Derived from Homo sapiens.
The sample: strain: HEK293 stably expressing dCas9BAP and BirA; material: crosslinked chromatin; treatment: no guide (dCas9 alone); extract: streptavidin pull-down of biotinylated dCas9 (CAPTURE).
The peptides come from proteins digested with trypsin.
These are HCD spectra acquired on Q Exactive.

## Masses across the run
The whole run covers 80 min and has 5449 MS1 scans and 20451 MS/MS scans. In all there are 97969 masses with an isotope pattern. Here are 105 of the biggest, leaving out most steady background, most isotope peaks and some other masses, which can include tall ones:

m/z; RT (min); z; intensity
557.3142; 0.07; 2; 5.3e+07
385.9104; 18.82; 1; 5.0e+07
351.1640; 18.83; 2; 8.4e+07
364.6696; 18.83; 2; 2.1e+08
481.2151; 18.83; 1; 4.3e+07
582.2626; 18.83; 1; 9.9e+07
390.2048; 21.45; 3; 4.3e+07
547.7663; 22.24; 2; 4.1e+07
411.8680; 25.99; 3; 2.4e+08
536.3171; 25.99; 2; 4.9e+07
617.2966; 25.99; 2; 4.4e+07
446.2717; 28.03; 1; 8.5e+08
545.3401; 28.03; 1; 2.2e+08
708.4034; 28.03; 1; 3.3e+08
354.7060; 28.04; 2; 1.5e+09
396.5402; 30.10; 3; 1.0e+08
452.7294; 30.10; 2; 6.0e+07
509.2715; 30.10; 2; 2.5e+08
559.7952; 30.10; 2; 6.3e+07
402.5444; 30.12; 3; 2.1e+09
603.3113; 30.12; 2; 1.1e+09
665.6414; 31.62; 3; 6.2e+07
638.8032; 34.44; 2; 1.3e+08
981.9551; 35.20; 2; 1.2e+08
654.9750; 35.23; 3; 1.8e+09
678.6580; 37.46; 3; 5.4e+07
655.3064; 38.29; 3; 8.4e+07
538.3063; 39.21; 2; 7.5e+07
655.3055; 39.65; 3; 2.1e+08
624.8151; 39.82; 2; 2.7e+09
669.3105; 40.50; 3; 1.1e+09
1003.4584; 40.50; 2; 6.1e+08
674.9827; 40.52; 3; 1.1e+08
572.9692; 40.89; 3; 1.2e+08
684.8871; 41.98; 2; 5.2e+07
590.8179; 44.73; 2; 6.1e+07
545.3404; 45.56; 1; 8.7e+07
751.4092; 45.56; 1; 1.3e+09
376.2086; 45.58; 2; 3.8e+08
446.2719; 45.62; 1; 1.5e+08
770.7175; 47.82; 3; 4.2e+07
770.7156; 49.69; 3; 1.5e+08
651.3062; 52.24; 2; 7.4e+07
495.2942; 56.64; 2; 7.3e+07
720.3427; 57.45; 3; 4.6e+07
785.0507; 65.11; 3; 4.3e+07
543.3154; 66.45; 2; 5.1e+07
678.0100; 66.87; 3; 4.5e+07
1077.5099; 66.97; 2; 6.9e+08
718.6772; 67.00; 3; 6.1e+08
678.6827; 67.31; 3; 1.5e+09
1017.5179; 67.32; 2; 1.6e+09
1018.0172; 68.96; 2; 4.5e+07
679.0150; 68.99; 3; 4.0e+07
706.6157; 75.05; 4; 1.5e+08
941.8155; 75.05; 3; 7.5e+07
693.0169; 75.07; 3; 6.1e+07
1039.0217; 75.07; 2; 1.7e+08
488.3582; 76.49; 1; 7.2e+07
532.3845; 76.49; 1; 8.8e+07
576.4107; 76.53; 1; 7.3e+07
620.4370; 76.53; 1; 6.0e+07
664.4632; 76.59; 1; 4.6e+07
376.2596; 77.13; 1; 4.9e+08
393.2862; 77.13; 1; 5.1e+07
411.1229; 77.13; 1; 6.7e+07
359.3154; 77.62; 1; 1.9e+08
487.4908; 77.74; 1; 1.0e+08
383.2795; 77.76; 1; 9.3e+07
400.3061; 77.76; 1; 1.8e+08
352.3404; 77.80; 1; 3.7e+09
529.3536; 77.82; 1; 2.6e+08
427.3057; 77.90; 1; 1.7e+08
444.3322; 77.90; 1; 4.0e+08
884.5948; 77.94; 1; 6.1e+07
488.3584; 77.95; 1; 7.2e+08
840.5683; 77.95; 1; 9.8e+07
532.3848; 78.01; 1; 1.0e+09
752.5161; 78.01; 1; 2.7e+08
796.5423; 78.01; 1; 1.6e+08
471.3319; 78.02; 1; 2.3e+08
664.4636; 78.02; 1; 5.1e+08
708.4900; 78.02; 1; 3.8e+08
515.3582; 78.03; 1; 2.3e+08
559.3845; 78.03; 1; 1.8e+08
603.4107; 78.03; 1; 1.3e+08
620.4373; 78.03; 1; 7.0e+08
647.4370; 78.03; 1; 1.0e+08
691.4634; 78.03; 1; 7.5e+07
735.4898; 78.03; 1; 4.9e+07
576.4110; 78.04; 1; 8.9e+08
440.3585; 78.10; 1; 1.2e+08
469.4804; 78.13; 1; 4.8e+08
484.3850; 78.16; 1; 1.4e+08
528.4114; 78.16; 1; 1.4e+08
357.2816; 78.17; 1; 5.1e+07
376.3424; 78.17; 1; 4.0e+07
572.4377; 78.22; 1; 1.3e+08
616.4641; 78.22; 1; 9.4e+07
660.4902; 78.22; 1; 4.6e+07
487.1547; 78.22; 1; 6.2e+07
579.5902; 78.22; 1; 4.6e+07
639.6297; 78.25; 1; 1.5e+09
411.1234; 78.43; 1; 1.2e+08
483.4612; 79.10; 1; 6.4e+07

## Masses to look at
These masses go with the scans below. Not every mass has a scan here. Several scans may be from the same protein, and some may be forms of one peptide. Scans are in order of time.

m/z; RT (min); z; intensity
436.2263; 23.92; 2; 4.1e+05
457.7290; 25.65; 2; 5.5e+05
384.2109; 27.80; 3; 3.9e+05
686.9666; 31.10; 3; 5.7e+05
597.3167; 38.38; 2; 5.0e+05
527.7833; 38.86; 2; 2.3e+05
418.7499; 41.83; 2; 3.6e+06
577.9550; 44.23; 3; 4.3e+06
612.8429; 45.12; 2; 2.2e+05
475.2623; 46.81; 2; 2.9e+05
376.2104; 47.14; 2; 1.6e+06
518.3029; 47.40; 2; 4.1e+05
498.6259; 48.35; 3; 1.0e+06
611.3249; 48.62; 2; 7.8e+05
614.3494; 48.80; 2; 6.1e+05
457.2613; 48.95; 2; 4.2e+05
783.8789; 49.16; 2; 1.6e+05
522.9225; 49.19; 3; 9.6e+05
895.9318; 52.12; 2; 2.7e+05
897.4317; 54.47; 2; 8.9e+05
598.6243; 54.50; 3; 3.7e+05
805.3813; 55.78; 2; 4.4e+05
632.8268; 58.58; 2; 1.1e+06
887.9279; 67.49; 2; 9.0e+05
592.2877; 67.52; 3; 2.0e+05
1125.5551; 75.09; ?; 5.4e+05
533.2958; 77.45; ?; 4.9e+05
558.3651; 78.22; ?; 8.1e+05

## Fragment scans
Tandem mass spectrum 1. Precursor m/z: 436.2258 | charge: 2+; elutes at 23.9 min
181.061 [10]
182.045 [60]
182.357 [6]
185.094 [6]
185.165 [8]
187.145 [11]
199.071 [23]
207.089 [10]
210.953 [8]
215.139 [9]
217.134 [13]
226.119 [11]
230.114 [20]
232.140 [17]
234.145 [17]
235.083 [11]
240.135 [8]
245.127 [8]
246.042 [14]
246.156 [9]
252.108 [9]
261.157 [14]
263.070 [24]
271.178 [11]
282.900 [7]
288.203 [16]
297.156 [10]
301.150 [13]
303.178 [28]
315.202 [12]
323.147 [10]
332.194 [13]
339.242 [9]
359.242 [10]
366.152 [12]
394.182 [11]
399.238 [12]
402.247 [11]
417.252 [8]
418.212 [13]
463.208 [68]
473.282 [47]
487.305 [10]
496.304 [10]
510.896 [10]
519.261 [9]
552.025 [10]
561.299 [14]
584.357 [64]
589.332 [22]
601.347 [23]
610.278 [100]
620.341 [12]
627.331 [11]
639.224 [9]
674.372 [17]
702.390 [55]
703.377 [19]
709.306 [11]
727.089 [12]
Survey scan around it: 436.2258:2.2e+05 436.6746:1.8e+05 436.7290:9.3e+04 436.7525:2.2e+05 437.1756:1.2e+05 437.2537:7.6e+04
Assigned peaks: y2 +SK (234.145); y6 (620.341); b2 +NH (252.108); b3 +A (323.147); b4 +A (394.182); b2-NH3 (235.083)
Candidates, best first: {"NHAAPFSK": "90%"}

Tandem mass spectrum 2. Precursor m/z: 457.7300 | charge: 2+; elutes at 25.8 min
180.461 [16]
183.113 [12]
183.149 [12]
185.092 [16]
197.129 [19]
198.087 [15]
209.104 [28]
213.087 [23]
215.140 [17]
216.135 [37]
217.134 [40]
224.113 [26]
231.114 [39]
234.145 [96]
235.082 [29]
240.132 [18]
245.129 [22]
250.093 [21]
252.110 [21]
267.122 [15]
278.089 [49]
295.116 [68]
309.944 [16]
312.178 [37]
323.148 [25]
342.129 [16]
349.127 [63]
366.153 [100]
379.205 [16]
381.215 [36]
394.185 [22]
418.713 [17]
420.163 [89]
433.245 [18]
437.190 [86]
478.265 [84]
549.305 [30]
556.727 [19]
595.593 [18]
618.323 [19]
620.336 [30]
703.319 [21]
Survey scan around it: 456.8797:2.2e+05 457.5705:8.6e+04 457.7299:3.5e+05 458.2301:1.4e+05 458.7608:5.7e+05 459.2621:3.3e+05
Compared with scan 1, the neutral mass is about 43.01 Da heavier. The peaks in common include scan 1's y2 and y6. Moved by the same mass: that scan's b2 to 295.116, b3 to 366.153, b4 to 437.190.
Assigned peaks: y2 +SK (234.145); y3 +F (381.215); y4 +P (478.265); y5 +A (549.305); y6 +A (620.336); y7++ +H (379.205); b2 +(carb)-NH (295.116); b3 +A (366.153); b4 +A (437.190); y2-H2O (216.135); b2-NH3 (278.089); b3-NH3 (349.127); b4-NH3 (420.163); a2 (267.122); int(HA) (209.104); int(PF-CO) (217.134); int(AAP) (240.132); int(PF) (245.129)
Candidates, best first: {"(carb)-NHAAPFSK": "85%", "another sequence or form": "15%"}

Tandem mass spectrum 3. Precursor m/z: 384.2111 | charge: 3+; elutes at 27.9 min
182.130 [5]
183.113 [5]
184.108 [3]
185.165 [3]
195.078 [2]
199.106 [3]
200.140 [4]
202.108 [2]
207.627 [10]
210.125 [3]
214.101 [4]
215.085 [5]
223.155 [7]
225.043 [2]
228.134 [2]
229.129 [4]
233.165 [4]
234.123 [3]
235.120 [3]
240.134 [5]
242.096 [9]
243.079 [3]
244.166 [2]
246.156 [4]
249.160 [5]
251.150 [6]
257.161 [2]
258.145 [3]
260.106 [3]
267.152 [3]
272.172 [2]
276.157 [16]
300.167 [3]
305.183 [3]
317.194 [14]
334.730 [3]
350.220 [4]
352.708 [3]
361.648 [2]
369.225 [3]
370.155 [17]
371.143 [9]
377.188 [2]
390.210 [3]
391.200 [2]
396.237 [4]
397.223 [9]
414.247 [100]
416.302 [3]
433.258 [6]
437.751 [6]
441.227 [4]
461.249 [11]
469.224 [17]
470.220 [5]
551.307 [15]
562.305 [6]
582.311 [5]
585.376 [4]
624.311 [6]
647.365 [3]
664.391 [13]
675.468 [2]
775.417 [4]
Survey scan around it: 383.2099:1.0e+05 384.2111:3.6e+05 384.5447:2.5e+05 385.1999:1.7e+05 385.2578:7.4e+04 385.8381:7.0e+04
Assigned peaks: y2 +AR (246.156); y3 +A (317.194); y4 +P (414.247); y4++ (207.627); y5 +H (551.307); y5++ (276.157); y6 +L (664.391); b2 +QM (260.106); y2-NH3 (229.129); y3-NH3 (300.167); y4-H2O (396.237); y4-NH3 (397.223); y6-NH3 (647.365); y8-NH3++ (437.751); b2-H2O (242.096); b2-NH3 (243.079); b3-H2O (370.155); b3-NH3 (371.143); b4-H2O (469.224); b5-H2O (582.311); int(QV-CO) (200.140); int(LH-CO) (223.155); int(QV) (228.134); int(HP) (235.120); int(PAA) (240.134); int(LH) (251.150); int(VLH) (350.220)
Candidates, best first: {"QMQVLHPAAR": "99%"}

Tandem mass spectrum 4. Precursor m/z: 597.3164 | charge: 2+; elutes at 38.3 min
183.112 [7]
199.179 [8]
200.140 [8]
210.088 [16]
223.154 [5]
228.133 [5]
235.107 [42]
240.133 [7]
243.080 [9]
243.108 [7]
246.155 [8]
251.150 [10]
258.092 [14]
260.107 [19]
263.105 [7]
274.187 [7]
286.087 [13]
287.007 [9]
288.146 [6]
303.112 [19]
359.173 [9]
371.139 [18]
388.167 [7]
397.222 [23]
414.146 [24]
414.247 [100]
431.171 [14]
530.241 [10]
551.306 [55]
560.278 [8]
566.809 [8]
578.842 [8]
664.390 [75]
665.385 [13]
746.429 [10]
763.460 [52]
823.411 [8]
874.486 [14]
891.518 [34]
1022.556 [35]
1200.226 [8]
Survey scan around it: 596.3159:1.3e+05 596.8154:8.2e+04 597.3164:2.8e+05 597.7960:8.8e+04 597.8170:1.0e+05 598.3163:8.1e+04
Relative to scan 3, the neutral mass is about 43.01 Da heavier. Recurring here: scan 3's y2, y4, y5 and y6. Moved by the same mass: that scan's b2 to 303.112.
Assigned peaks: y2 +AR (246.155); y4 +PA (414.247); y5 +H (551.306); y6 +L (664.390); y7 +V (763.460); y8 +Q (891.518); y9 +M (1022.556); b2 +(carb)-QM (303.112); b3 +Q (431.171); b4 +V (530.241); y4-NH3 (397.222); y7-NH3 (746.429); y8-NH3 (874.486); b2-NH3 (286.087); b3-NH3 (414.146); int(QV-CO) (200.140); int(LH-CO) (223.154); int(QV) (228.133); int(PAA) (240.133); int(LH) (251.150); int(MQ) (260.107); int(MQV) (359.173)
Candidates, best first: {"(carb)-QMQVLHPAAR": "85%", "another sequence or form": "15%"}

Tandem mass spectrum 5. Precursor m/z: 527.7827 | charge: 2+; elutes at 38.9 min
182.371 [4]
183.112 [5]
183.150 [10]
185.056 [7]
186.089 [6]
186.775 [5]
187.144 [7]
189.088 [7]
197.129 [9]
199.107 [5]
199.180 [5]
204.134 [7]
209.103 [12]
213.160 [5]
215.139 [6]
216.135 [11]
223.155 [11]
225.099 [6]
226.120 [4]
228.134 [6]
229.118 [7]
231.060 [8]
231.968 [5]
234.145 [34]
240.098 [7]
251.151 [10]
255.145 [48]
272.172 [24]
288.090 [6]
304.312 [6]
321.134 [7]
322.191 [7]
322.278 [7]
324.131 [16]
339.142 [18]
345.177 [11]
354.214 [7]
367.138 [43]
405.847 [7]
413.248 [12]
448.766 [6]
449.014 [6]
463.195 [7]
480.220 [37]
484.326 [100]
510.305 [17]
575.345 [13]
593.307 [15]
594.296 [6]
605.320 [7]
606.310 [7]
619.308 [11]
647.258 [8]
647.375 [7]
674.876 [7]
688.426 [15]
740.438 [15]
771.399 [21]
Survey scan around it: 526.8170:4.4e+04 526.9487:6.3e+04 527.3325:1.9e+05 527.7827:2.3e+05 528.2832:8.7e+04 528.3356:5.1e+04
Assigned peaks: y2 +SK (234.145); y5 +LVE (575.345); y6 +L (688.426); y7++ +H (413.248); y8++ +A (448.766); b3 +(carb)-DAH (367.138); b4 +L (480.220); b5 +L (593.307); y2-H2O (216.135); y3-H2O (345.177); a3 (339.142); int(AHL) (322.191)
Candidates, best first: {"(carb)-DAHLLVESK": "85%", "another sequence or form": "15%"}

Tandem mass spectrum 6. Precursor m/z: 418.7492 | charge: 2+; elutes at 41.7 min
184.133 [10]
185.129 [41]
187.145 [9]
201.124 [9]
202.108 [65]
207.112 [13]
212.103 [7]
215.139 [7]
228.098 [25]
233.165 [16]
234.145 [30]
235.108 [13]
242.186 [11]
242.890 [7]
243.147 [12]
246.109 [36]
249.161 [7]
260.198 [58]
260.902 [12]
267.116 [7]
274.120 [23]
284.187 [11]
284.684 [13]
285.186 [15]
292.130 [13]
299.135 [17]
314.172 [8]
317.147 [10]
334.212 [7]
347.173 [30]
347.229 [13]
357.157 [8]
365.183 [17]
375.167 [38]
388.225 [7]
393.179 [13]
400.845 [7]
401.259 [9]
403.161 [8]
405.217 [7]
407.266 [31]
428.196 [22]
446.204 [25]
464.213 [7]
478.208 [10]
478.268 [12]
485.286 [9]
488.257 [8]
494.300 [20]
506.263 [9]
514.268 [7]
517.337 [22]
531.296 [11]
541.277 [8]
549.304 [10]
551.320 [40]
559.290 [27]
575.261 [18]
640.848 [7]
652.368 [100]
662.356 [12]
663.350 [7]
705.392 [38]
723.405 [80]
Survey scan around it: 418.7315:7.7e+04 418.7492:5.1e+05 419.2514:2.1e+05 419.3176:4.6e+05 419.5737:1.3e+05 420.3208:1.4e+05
Assigned peaks: y2 +LK (260.198); y3 +F (407.266); y4 +S (494.300); y5 +G (551.320); y6 +T (652.368); y7 +A (723.405); b2 +IA (185.129); y2-H2O (242.186); y7-H2O (705.392); b6-H2O (559.290); int(TGS-H2O) (228.098); int(TGS) (246.109); int(GSF-H2O) (274.120); int(GSF) (292.130); int(ATGS) (317.147); int(TGSF) (393.179); int(GSFL) (405.217)
Candidates, best first: {"IATGSFLK": "99%"}

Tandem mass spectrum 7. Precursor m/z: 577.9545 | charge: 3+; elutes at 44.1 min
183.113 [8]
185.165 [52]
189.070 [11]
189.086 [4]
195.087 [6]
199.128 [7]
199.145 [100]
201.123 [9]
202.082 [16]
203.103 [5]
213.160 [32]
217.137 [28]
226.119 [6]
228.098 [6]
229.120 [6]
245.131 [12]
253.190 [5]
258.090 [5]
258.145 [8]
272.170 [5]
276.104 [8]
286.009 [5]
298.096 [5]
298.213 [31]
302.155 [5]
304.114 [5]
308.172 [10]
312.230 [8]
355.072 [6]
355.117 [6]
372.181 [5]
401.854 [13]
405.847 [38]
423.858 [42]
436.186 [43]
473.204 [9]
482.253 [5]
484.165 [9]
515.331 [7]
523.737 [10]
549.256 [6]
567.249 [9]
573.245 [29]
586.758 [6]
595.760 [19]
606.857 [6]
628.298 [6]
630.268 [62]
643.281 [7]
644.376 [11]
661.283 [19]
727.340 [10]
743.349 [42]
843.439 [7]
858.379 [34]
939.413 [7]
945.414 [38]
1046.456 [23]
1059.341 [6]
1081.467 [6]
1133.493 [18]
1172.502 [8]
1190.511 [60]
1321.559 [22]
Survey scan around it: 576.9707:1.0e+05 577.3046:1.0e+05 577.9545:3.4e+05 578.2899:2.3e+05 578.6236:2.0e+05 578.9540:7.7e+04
Assigned peaks: y3 +C(cam)EK (436.186); y4 +H (573.245); y5 +G (630.268); y6 +L (743.349); y6++ (372.181); y7 +D (858.379); y8 +S (945.414); y8++ (473.204); y9 +T (1046.456); y9++ (523.737); y10 +S (1133.493); y10++ (567.249); y11 +G (1190.511); y11++ (595.760); y12 +M (1321.559); y12++ (661.283); b2 +VV (199.145); b3 +V (298.213); y2-H2O (258.145); y11-H2O (1172.502); y11-H2O++ (586.758); int(VL-CO) (185.165); int(MG) (189.070); int(ST) (189.086); int(GH) (195.087); int(DL-CO) (201.123); int(VL) (213.160); int(LM-CO) (217.137); int(DL) (229.120); int(LM) (245.131); int(MGS-H2O) (258.090); int(MGS) (276.104); int(HC(cam)) (298.096); int(LMG) (302.155); int(TSD) (304.114); int(LGH) (308.172); int(VVL) (312.230); int(GHC(cam)) (355.117); int(GHC(cam)E) (484.165)
Candidates, best first: {"VVVLMGSTSDLGHC(cam)EK": "99%"}

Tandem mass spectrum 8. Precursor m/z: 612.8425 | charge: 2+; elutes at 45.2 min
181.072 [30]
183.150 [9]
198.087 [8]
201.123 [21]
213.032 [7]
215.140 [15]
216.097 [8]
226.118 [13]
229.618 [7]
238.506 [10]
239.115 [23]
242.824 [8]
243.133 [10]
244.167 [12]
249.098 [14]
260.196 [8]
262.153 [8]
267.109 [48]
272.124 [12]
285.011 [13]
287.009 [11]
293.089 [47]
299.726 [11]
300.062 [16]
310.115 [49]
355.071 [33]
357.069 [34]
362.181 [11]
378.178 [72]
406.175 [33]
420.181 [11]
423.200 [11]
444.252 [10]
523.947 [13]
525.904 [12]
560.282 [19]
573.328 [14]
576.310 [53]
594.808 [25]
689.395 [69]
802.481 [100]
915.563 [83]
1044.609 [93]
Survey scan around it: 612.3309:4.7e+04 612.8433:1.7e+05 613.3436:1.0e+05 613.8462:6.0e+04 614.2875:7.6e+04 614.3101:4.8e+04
Assigned peaks: y5 (576.310); y6 +L (689.395); y7 +L (802.481); y8 +I (915.563); y9 +E (1044.609); b1 +(carb)-H (181.072); b2 +E (310.115); b3 +I (423.200); int(SQ-H2O) (198.087); int(LS) (201.123); int(EI-CO) (215.140); int(SQ) (216.097); int(EI) (243.133)
Candidates, best first: {"(carb)-HEILLSQSVR": "85%", "another sequence or form": "15%"}

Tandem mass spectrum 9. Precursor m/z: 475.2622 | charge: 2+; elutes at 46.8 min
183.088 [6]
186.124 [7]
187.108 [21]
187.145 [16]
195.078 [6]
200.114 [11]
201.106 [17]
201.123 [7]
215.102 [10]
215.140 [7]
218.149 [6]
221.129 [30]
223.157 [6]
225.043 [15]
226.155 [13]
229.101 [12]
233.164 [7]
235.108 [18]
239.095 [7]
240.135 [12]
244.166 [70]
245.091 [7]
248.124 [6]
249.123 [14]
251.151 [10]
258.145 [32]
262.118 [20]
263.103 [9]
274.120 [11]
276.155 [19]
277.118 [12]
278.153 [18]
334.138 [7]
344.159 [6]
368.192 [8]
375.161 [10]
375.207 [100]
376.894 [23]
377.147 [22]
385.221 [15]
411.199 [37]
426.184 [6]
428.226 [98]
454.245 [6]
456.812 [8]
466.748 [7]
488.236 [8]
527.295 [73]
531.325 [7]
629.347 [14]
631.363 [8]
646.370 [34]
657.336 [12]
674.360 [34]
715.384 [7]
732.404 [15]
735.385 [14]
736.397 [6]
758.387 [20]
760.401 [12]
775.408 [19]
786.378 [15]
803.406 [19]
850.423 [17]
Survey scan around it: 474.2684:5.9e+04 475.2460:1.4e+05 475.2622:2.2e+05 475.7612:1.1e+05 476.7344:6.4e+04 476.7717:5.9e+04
Assigned peaks: y2 +EK (276.155); b1 +(carb)-R (200.114); b3 +LD (428.226); b4 +V (527.295); b5 +F (674.360); b6 +E (803.406); y2-H2O (258.145); b3-NH3 (411.199); b5-NH3 (657.336); b6-NH3 (786.378); a5 (646.370); a6 (775.408); parent-NH3++ (466.748)
Candidates, best first: {"(carb)-RLDVFEK": "85%", "another sequence or form": "15%"}

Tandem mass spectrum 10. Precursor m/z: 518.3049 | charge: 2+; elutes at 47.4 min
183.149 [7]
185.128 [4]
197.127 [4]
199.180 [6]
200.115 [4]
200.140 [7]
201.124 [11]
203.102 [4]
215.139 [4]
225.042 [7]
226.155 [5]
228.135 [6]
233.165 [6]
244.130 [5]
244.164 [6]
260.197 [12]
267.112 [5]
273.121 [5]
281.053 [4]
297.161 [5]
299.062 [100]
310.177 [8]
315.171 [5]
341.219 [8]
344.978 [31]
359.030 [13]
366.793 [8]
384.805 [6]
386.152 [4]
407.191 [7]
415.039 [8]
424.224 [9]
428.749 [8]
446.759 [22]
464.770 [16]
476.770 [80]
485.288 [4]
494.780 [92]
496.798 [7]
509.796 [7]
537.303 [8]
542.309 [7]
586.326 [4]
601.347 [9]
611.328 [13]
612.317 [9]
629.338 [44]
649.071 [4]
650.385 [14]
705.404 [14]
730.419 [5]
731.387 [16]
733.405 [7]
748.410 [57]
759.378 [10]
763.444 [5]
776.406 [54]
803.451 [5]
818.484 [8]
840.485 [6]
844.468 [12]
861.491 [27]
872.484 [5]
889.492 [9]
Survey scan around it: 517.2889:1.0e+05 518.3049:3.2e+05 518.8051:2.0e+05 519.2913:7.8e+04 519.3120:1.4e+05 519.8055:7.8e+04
Assigned peaks: y2 +LK (260.197); b1 +(carb)-R (200.115); b4 +IAT (485.288); b5 +G (542.309); b6 +S (629.338); b6++ (315.171); b7 +F (776.406); b8 +L (889.492); y7-H2O (705.404); y8-H2O (818.484); b6-H2O (611.328); b6-NH3 (612.317); b7-NH3 (759.378); a6 (601.347); a7 (748.410); a8 (861.491); parent-NH3++ (509.796)
Candidates, best first: {"(carb)-RIATGSFLK": "65%", "another sequence or form": "35%"}

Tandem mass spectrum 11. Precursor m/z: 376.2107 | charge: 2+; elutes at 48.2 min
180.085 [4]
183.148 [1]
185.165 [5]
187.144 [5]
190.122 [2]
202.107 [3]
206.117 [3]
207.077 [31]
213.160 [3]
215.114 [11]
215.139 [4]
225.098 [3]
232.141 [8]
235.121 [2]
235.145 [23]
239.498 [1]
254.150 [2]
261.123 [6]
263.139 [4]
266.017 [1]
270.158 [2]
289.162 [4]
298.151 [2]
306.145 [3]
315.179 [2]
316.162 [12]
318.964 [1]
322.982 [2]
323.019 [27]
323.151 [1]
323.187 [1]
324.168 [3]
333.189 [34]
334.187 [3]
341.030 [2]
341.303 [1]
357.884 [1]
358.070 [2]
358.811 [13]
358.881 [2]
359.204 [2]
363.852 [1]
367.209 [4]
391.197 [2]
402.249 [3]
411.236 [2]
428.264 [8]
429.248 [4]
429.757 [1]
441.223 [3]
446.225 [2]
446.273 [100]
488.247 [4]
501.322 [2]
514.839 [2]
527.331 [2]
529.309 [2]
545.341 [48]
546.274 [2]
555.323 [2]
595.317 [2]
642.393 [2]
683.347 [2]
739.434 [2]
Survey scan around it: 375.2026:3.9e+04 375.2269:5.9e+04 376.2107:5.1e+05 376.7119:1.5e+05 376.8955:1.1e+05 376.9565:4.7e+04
Assigned peaks: y2 +GR (232.141); y3 +T (333.189); y4 +L (446.273); b3 +SAF (306.145); y2-NH3 (215.114); y3-H2O (315.179); y3-NH3 (316.162); y4-H2O (428.264); y4-NH3 (429.248); parent-H2O++ (367.209); int(LT-CO) (187.144); int(LT) (215.139)
Candidates, best first: {"SAFLTGR": "75%", "another sequence or form": "25%"}

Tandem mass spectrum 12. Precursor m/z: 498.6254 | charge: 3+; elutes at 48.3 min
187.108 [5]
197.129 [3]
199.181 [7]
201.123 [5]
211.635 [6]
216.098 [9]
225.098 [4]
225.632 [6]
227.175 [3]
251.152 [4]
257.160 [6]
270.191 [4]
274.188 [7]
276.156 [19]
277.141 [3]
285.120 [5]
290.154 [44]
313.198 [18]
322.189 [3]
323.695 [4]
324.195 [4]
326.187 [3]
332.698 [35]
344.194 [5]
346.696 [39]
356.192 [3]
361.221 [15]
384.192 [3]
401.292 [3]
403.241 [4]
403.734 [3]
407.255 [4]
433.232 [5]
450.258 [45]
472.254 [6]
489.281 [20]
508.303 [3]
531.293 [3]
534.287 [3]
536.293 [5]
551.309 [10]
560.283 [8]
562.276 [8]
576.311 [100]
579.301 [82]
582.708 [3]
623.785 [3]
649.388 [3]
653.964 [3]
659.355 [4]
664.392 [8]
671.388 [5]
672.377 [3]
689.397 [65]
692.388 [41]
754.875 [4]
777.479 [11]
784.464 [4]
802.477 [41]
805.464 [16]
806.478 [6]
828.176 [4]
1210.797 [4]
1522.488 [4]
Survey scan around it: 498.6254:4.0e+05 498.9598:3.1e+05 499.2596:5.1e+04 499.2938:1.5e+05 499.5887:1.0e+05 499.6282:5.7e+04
Against scan 8, the neutral mass is about 269.18 Da heavier. Recurring here: scan 8's y5, y6 and y7. Moved by the same mass: that scan's b1 to 450.258 (b3 here), b2 to 579.301 (b4 here), b3 to 692.388 (b5 here).
Assigned peaks: y2 +VR (274.188); y3 +S (361.221); y4 +Q (489.281); y5 +S (576.311); y6 +L (689.397); y7 +L (802.477); b2 +(carb)-LR (313.198); b3 +H (450.258); b3++ (225.632); b4 +E (579.301); b4++ (290.154); b5 +I (692.388); b5++ (346.696); b6 +L (805.464); b6++ (403.241); y2-NH3 (257.160); y3-NH3 (344.194); y4-NH3 (472.254); y6-H2O (671.388); y6-NH3 (672.377); y7-H2O (784.464); b3-NH3 (433.232); b4-NH3 (562.276); a4 (551.309); a5 (664.392); a6 (777.479); int(SV) (187.108); int(IL-CO) (199.181); int(LS) (201.123); int(SQ) (216.098); int(IL) (227.175); int(RHEI) (536.293)
Candidates, best first: {"(carb)-LRHEILLSQSVR": "90%"}

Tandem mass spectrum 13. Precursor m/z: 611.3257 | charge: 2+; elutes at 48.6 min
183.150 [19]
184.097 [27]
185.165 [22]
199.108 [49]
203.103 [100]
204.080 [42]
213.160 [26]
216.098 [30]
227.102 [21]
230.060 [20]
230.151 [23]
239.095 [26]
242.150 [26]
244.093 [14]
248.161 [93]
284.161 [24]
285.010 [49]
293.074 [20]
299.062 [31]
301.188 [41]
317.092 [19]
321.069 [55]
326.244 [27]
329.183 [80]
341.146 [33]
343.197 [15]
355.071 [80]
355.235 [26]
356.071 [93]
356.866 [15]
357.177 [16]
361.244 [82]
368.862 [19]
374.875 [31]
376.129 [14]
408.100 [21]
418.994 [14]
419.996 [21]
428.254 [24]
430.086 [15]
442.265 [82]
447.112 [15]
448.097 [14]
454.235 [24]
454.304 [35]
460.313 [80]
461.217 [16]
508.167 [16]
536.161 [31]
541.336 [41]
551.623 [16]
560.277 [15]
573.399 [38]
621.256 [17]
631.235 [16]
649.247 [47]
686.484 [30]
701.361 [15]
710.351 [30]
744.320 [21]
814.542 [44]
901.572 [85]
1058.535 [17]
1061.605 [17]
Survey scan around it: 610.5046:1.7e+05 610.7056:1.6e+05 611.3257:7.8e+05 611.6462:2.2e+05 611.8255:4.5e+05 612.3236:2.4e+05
Assigned peaks: y2 +TK (248.161); y3 +L (361.244); y4 +V (460.313); y5 +I (573.399); y6 +I (686.484); y8 +GA (814.542); y9 +S (901.572); y10 +C(cam) (1061.605); b2 +C(cam)C(cam) (321.069); b3 +S (408.100); b5 +GA (536.161); b6 +I (649.247); y2-H2O (230.151); b4-H2O (447.112); b6-H2O (631.235); b7-H2O (744.320); a2 (293.074); a5 (508.167); int(SGA) (216.098); int(GAI) (242.150); int(IIV) (326.244); int(SGAI) (329.183); int(GAII) (355.235); int(C(cam)SGA) (376.129)
Candidates, best first: {"C(cam)C(cam)SGAIIVLTK": "99%"}

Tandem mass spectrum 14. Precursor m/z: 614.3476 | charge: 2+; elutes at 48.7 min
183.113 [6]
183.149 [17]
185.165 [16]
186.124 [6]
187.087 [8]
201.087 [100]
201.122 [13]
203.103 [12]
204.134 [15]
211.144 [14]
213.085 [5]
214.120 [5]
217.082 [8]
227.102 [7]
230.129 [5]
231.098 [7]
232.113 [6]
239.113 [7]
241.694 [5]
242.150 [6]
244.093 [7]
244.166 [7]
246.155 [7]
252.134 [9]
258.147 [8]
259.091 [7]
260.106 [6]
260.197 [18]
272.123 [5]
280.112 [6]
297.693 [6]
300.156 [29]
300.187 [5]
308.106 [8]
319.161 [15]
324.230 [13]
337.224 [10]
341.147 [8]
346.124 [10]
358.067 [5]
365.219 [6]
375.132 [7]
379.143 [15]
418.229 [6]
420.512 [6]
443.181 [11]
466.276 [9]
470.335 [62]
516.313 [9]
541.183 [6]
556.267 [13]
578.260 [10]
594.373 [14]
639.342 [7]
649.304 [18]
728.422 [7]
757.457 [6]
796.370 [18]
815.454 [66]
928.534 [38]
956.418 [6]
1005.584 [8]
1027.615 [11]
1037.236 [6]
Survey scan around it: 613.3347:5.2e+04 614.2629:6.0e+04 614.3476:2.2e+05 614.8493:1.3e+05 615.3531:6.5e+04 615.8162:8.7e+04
Assigned peaks: y2 +LK (260.197); y4 +PI (470.335); y6 +EE (728.422); y7 +S (815.454); y8 +L (928.534); y9 +V (1027.615); b2 +AE (201.087); b3 +V (300.156); int(LS-H2O) (183.113); int(PI-CO) (183.149); int(LS) (201.122); int(PI) (211.144); int(SE) (217.082); int(EP) (227.102); int(EE-CO) (231.098); int(EE) (259.091); int(PIL) (324.230); int(SEE) (346.124); int(SEEP) (443.181)
Candidates, best first: {"AEVLSEEPILK": "99%"}

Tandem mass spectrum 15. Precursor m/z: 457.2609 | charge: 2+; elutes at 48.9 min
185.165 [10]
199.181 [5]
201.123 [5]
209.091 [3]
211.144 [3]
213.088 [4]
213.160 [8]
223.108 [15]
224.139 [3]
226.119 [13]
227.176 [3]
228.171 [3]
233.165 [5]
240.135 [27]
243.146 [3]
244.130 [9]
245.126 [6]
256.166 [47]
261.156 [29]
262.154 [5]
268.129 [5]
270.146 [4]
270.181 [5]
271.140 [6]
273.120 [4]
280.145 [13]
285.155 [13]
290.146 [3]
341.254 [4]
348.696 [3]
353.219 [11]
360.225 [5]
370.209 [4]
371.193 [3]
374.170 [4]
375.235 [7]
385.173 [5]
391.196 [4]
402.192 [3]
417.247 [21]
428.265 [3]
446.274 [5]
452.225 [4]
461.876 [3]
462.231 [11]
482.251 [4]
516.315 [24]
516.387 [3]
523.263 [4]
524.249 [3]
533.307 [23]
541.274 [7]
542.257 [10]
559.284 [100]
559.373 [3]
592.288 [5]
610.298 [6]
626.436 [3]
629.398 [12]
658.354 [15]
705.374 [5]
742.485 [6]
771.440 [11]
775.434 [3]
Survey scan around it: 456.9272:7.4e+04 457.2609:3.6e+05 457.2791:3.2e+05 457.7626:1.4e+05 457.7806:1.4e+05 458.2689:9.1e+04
Assigned peaks: y3 +SER (391.196); y4 +A (462.231); y6 +PV (658.354); y7 +L (771.440); b3 +AAL (256.166); b4 +P (353.219); y3-NH3 (374.170); y4-NH3++ (223.108); a3 (228.171)
Candidates, best first: {"AALPVASER": "95%"}

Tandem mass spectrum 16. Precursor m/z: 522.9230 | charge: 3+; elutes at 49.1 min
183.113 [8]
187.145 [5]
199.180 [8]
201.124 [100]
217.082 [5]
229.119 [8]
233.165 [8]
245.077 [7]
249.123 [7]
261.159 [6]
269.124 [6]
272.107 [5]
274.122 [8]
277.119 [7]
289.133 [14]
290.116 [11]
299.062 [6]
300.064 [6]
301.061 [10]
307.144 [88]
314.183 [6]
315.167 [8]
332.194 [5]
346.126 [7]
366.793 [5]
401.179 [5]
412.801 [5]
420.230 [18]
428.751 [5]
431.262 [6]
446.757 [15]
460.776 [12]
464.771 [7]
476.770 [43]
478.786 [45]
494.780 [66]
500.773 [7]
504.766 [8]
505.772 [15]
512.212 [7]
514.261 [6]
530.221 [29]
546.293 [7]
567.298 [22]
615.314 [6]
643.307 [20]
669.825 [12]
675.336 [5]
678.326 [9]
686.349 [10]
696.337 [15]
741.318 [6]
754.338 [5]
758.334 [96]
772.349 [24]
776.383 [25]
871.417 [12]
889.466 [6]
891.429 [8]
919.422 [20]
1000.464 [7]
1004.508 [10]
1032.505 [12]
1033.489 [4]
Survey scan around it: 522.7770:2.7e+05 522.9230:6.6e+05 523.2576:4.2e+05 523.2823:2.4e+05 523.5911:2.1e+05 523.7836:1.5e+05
Assigned peaks: y2 +C(cam)K (307.144); y3 +I (420.230); y4 +F (567.298); y5 +E (696.337); y10++ (669.825); b2 +DI (229.119); b4 +ER (514.261); b5 +E (643.307); b6 +D (758.334); b7 +I (871.417); b8 +E (1000.464); y2-H2O (289.133); y2-NH3 (290.116); y5-H2O (678.326); b4-NH3++ (249.123); a2 (201.124); a5 (615.314); int(ED-CO) (217.082); int(FI-CO) (233.165); int(ED) (245.077); int(FI) (261.159); int(IC(cam)) (274.122); int(EF) (277.119); int(RED) (401.179); int(ERED) (530.221)
Candidates, best first: {"DIEREDIEFIC(cam)K": "99%"}

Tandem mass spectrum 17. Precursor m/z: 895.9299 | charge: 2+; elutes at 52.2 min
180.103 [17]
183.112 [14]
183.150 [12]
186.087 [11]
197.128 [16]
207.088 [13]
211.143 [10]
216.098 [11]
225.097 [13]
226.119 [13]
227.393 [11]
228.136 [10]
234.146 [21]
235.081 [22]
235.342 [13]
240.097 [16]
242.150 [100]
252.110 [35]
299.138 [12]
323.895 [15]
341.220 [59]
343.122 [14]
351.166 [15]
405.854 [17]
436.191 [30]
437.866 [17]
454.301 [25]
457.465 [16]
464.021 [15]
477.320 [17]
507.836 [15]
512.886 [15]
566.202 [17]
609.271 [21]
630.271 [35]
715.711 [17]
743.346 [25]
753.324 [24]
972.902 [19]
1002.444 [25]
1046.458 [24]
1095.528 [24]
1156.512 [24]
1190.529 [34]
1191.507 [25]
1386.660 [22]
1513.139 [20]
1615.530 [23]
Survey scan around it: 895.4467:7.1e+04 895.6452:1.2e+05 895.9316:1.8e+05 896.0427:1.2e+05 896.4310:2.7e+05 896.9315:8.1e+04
Compared with scan 7, this peptide measures about 59.00 Da heavier. Recurring here: that scan's y3, y5, y6, y9 and y11.
Assigned peaks: y3 +C(cam)EK (436.191); y5 +GH (630.271); y6 +L (743.346); y9 +TSD (1046.458); y11 +GS (1190.529); b2 +(carb)-VV (242.150); b3 +V (341.220); b4 +L (454.301)
Candidates, best first: {"(carb)-VVVLM(ox)GSTSDLGHC(cam)EK": "90%"}

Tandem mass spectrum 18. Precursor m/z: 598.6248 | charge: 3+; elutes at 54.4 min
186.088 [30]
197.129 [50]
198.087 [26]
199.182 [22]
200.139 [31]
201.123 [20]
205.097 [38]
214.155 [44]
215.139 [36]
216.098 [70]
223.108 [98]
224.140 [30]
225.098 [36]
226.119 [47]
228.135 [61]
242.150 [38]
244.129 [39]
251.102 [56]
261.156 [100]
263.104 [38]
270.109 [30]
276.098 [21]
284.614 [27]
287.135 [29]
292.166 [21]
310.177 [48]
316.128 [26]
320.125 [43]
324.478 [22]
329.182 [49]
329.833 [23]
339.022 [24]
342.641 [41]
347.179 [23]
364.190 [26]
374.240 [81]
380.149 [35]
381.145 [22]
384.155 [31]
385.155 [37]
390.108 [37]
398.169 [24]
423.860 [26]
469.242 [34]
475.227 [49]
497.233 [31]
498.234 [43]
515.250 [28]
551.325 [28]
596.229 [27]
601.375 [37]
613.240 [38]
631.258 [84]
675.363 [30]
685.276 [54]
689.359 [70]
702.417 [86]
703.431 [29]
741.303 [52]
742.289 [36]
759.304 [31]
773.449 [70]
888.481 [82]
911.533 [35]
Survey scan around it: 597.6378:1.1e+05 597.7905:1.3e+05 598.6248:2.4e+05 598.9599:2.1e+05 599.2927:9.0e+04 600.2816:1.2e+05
Assigned peaks: y2 +NK (261.156); y3 +L (374.240); y5 +NI (601.375); y6 +T (702.417); y7 +A (773.449); y8 +D (888.481); b2 +QL (242.150); b5 +C(cam)DN (631.258); b7 +AG (759.304); y2-NH3 (244.129); b2-H2O (224.140); b3-NH3 (385.155); b5-H2O (613.240); b7-H2O (741.303); b7-NH3 (742.289); a2 (214.155); int(ATN) (287.135); int(GFD) (320.125); int(TNI) (329.182); int(C(cam)DN) (390.108)
Candidates, best first: {"QLC(cam)DNAGFDATNILNK": "99%"}

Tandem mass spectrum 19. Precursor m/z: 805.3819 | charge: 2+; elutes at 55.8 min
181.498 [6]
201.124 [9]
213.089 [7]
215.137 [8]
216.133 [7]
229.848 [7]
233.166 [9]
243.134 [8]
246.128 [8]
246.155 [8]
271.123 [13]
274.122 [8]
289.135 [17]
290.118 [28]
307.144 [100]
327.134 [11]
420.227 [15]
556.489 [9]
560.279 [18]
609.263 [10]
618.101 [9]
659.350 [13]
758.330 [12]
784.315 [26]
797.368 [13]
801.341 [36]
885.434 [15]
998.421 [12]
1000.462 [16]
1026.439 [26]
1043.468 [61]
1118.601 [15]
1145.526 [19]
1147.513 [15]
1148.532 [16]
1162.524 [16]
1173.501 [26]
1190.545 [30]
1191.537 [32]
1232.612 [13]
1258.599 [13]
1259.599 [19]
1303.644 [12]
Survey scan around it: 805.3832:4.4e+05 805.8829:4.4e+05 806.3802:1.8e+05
Assigned peaks: y2 +C(cam)K (307.144); y3 +I (420.227); b6 (801.341); b8 +IE (1043.468); b9 +F (1190.545); y2-H2O (289.135); y2-NH3 (290.118); b6-NH3 (784.315); b8-NH3 (1026.439); b9-NH3 (1173.501); int(IE) (243.134); int(IC(cam)-CO) (246.128); int(IC(cam)) (274.122)
Candidates, best first: {"(carb)-DIEREDIEFIC(cam)K": "40%", "another sequence or form": "60%"}

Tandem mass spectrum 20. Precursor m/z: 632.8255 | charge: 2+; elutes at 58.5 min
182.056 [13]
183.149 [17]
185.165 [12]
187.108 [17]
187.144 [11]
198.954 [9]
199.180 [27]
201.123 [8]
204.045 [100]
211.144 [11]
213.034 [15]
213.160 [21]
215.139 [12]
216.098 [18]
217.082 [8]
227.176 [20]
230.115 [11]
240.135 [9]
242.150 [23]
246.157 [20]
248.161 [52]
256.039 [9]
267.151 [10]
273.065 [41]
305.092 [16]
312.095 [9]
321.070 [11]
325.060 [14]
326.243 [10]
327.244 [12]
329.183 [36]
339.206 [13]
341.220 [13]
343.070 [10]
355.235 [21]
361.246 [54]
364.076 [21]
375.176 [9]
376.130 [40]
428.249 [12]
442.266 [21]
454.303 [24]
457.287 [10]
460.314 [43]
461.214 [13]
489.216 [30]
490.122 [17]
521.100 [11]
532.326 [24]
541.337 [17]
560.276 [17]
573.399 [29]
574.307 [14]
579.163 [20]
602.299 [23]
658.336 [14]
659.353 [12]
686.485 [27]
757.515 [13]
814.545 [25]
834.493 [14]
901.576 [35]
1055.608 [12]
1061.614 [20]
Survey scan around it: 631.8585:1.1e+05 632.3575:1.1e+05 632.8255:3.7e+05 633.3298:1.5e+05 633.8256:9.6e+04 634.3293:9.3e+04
Against scan 13, this peptide measures about 43.00 Da heavier. Recurring here: scan 13's y2, y3, y4, y5, y6, y8, y9 and y10. Moved by the same mass: that scan's b2 to 364.076, b5 to 579.163.
Assigned peaks: y2 +TK (248.161); y3 +L (361.246); y4 +V (460.314); y5 +I (573.399); y6 +I (686.485); y7 +A (757.515); y8 +G (814.545); y9 +S (901.576); y10 +C(cam) (1061.614); b1 +(carb)-C(cam) (204.045); b2 +C(cam) (364.076); b5 +SGA (579.163); b4-H2O (490.122); int(SGA) (216.098); int(GAI) (242.150); int(C(cam)SG) (305.092); int(IIV) (326.243); int(SGAI) (329.183); int(GAII) (355.235); int(C(cam)SGA) (376.130)
Candidates, best first: {"(carb)-C(cam)C(cam)SGAIIVLTK": "90%"}

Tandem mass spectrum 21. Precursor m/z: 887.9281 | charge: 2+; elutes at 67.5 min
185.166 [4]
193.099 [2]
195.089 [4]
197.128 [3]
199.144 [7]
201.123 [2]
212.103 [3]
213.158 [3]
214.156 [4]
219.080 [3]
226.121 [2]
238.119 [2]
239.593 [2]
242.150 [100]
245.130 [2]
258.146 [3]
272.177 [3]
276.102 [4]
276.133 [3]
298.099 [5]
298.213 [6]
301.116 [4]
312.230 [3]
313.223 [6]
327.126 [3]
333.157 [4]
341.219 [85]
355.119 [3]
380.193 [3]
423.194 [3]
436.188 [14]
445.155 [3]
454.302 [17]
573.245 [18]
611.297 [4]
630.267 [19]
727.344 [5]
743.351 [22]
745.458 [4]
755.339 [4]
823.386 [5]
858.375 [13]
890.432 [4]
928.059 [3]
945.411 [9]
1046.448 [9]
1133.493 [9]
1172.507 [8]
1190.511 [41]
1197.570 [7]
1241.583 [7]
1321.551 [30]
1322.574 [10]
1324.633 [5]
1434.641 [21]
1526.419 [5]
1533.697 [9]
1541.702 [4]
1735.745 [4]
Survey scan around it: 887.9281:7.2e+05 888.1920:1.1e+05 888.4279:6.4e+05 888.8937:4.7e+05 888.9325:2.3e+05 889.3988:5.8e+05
Against scan 17, the neutral mass is about 16.00 Da lighter. Shared peaks include that scan's b2, b3, b4, y3, y5, y6, y9 and y11.
Assigned peaks: y3 +C(cam)EK (436.188); y4 +H (573.245); y5 +G (630.267); y6 +L (743.351); y7 +D (858.375); y8 +S (945.411); y9 +T (1046.448); y10 +S (1133.493); y11 +G (1190.511); y12 +M (1321.551); y13 +L (1434.641); y14 +V (1533.697); b2 +(carb)-VV (242.150); b3 +V (341.219); b4 +L (454.302); y2-H2O (258.146); y11-H2O (1172.507); a2 (214.156); a3 (313.223); int(VL-CO) (185.166); int(GH) (195.089); int(VV) (199.144); int(VL) (213.158); int(LM) (245.130); int(MGS) (276.102); int(HC(cam)) (298.099); int(VVL) (312.230); int(GHC(cam)) (355.119)
Candidates, best first: {"(carb)-VVVLMGSTSDLGHC(cam)EK": "85%", "another sequence or form": "15%"}

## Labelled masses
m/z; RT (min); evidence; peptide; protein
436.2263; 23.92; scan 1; NHAAPFSK; HSPA4 (or a close relative)
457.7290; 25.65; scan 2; (carb)-NHAAPFSK; HSPA4 (or a close relative)
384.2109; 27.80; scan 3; QMQVLHPAAR; CCT4
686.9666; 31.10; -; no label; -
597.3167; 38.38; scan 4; (carb)-QMQVLHPAAR; CCT4
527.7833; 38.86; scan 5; (carb)-DAHLLVESK; LRPPRC
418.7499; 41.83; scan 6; IATGSFLK; PAICS
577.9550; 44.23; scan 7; VVVLMGSTSDLGHC(cam)EK; PAICS
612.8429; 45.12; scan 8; (carb)-HEILLSQSVR; ALDH18A1
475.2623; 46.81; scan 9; (carb)-RLDVFEK; PSMD1
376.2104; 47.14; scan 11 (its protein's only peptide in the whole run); SAFLTGR (uncertain); ARSF, if the peptide is right (rests on one peptide)
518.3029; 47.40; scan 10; (carb)-RIATGSFLK (uncertain); PAICS, if the peptide is right
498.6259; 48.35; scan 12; (carb)-LRHEILLSQSVR; ALDH18A1
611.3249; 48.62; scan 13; C(cam)C(cam)SGAIIVLTK; PKM
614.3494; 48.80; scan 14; AEVLSEEPILK; BZW1
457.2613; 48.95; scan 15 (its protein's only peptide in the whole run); AALPVASER; C9orf50 (rests on one peptide)
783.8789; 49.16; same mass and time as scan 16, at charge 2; DIEREDIEFIC(cam)K; CCT4
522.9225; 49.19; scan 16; DIEREDIEFIC(cam)K; CCT4
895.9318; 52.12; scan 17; (carb)-VVVLM(ox)GSTSDLGHC(cam)EK; PAICS
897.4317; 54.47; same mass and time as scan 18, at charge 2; QLC(cam)DNAGFDATNILNK; CCT7
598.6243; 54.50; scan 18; QLC(cam)DNAGFDATNILNK; CCT7
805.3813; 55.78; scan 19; (carb)-DIEREDIEFIC(cam)K (only a guess); CCT4, if the peptide is right
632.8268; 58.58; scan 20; (carb)-C(cam)C(cam)SGAIIVLTK; PKM
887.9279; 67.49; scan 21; (carb)-VVVLMGSTSDLGHC(cam)EK; PAICS
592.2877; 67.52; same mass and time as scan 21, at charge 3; (carb)-VVVLMGSTSDLGHC(cam)EK; PAICS
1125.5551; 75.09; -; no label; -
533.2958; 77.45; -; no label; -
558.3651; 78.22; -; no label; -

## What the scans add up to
- Scans 3, 4 and 16: 2 peptides of T-complex protein 1 subunit delta (CCT4, P50991). These scans cover residues 80-89 and 327-338 of its 539 residues. Scan 19 may belong here too.
- Scans 6, 7, 17 and 21: 2 peptides of Bifunctional phosphoribosylaminoimidazole carboxylase/phosphoribosylaminoimidazole succinocarboxamide synthetase (PAICS, P22234). These scans cover residues 103-110 and 268-283 of its 425 residues. Scan 10 may belong here too.
- Scans 8 and 12: 2 peptides of Delta-1-pyrroline-5-carboxylate synthase (ALDH18A1, P54886). These scans cover residues 127-138 of its 795 residues.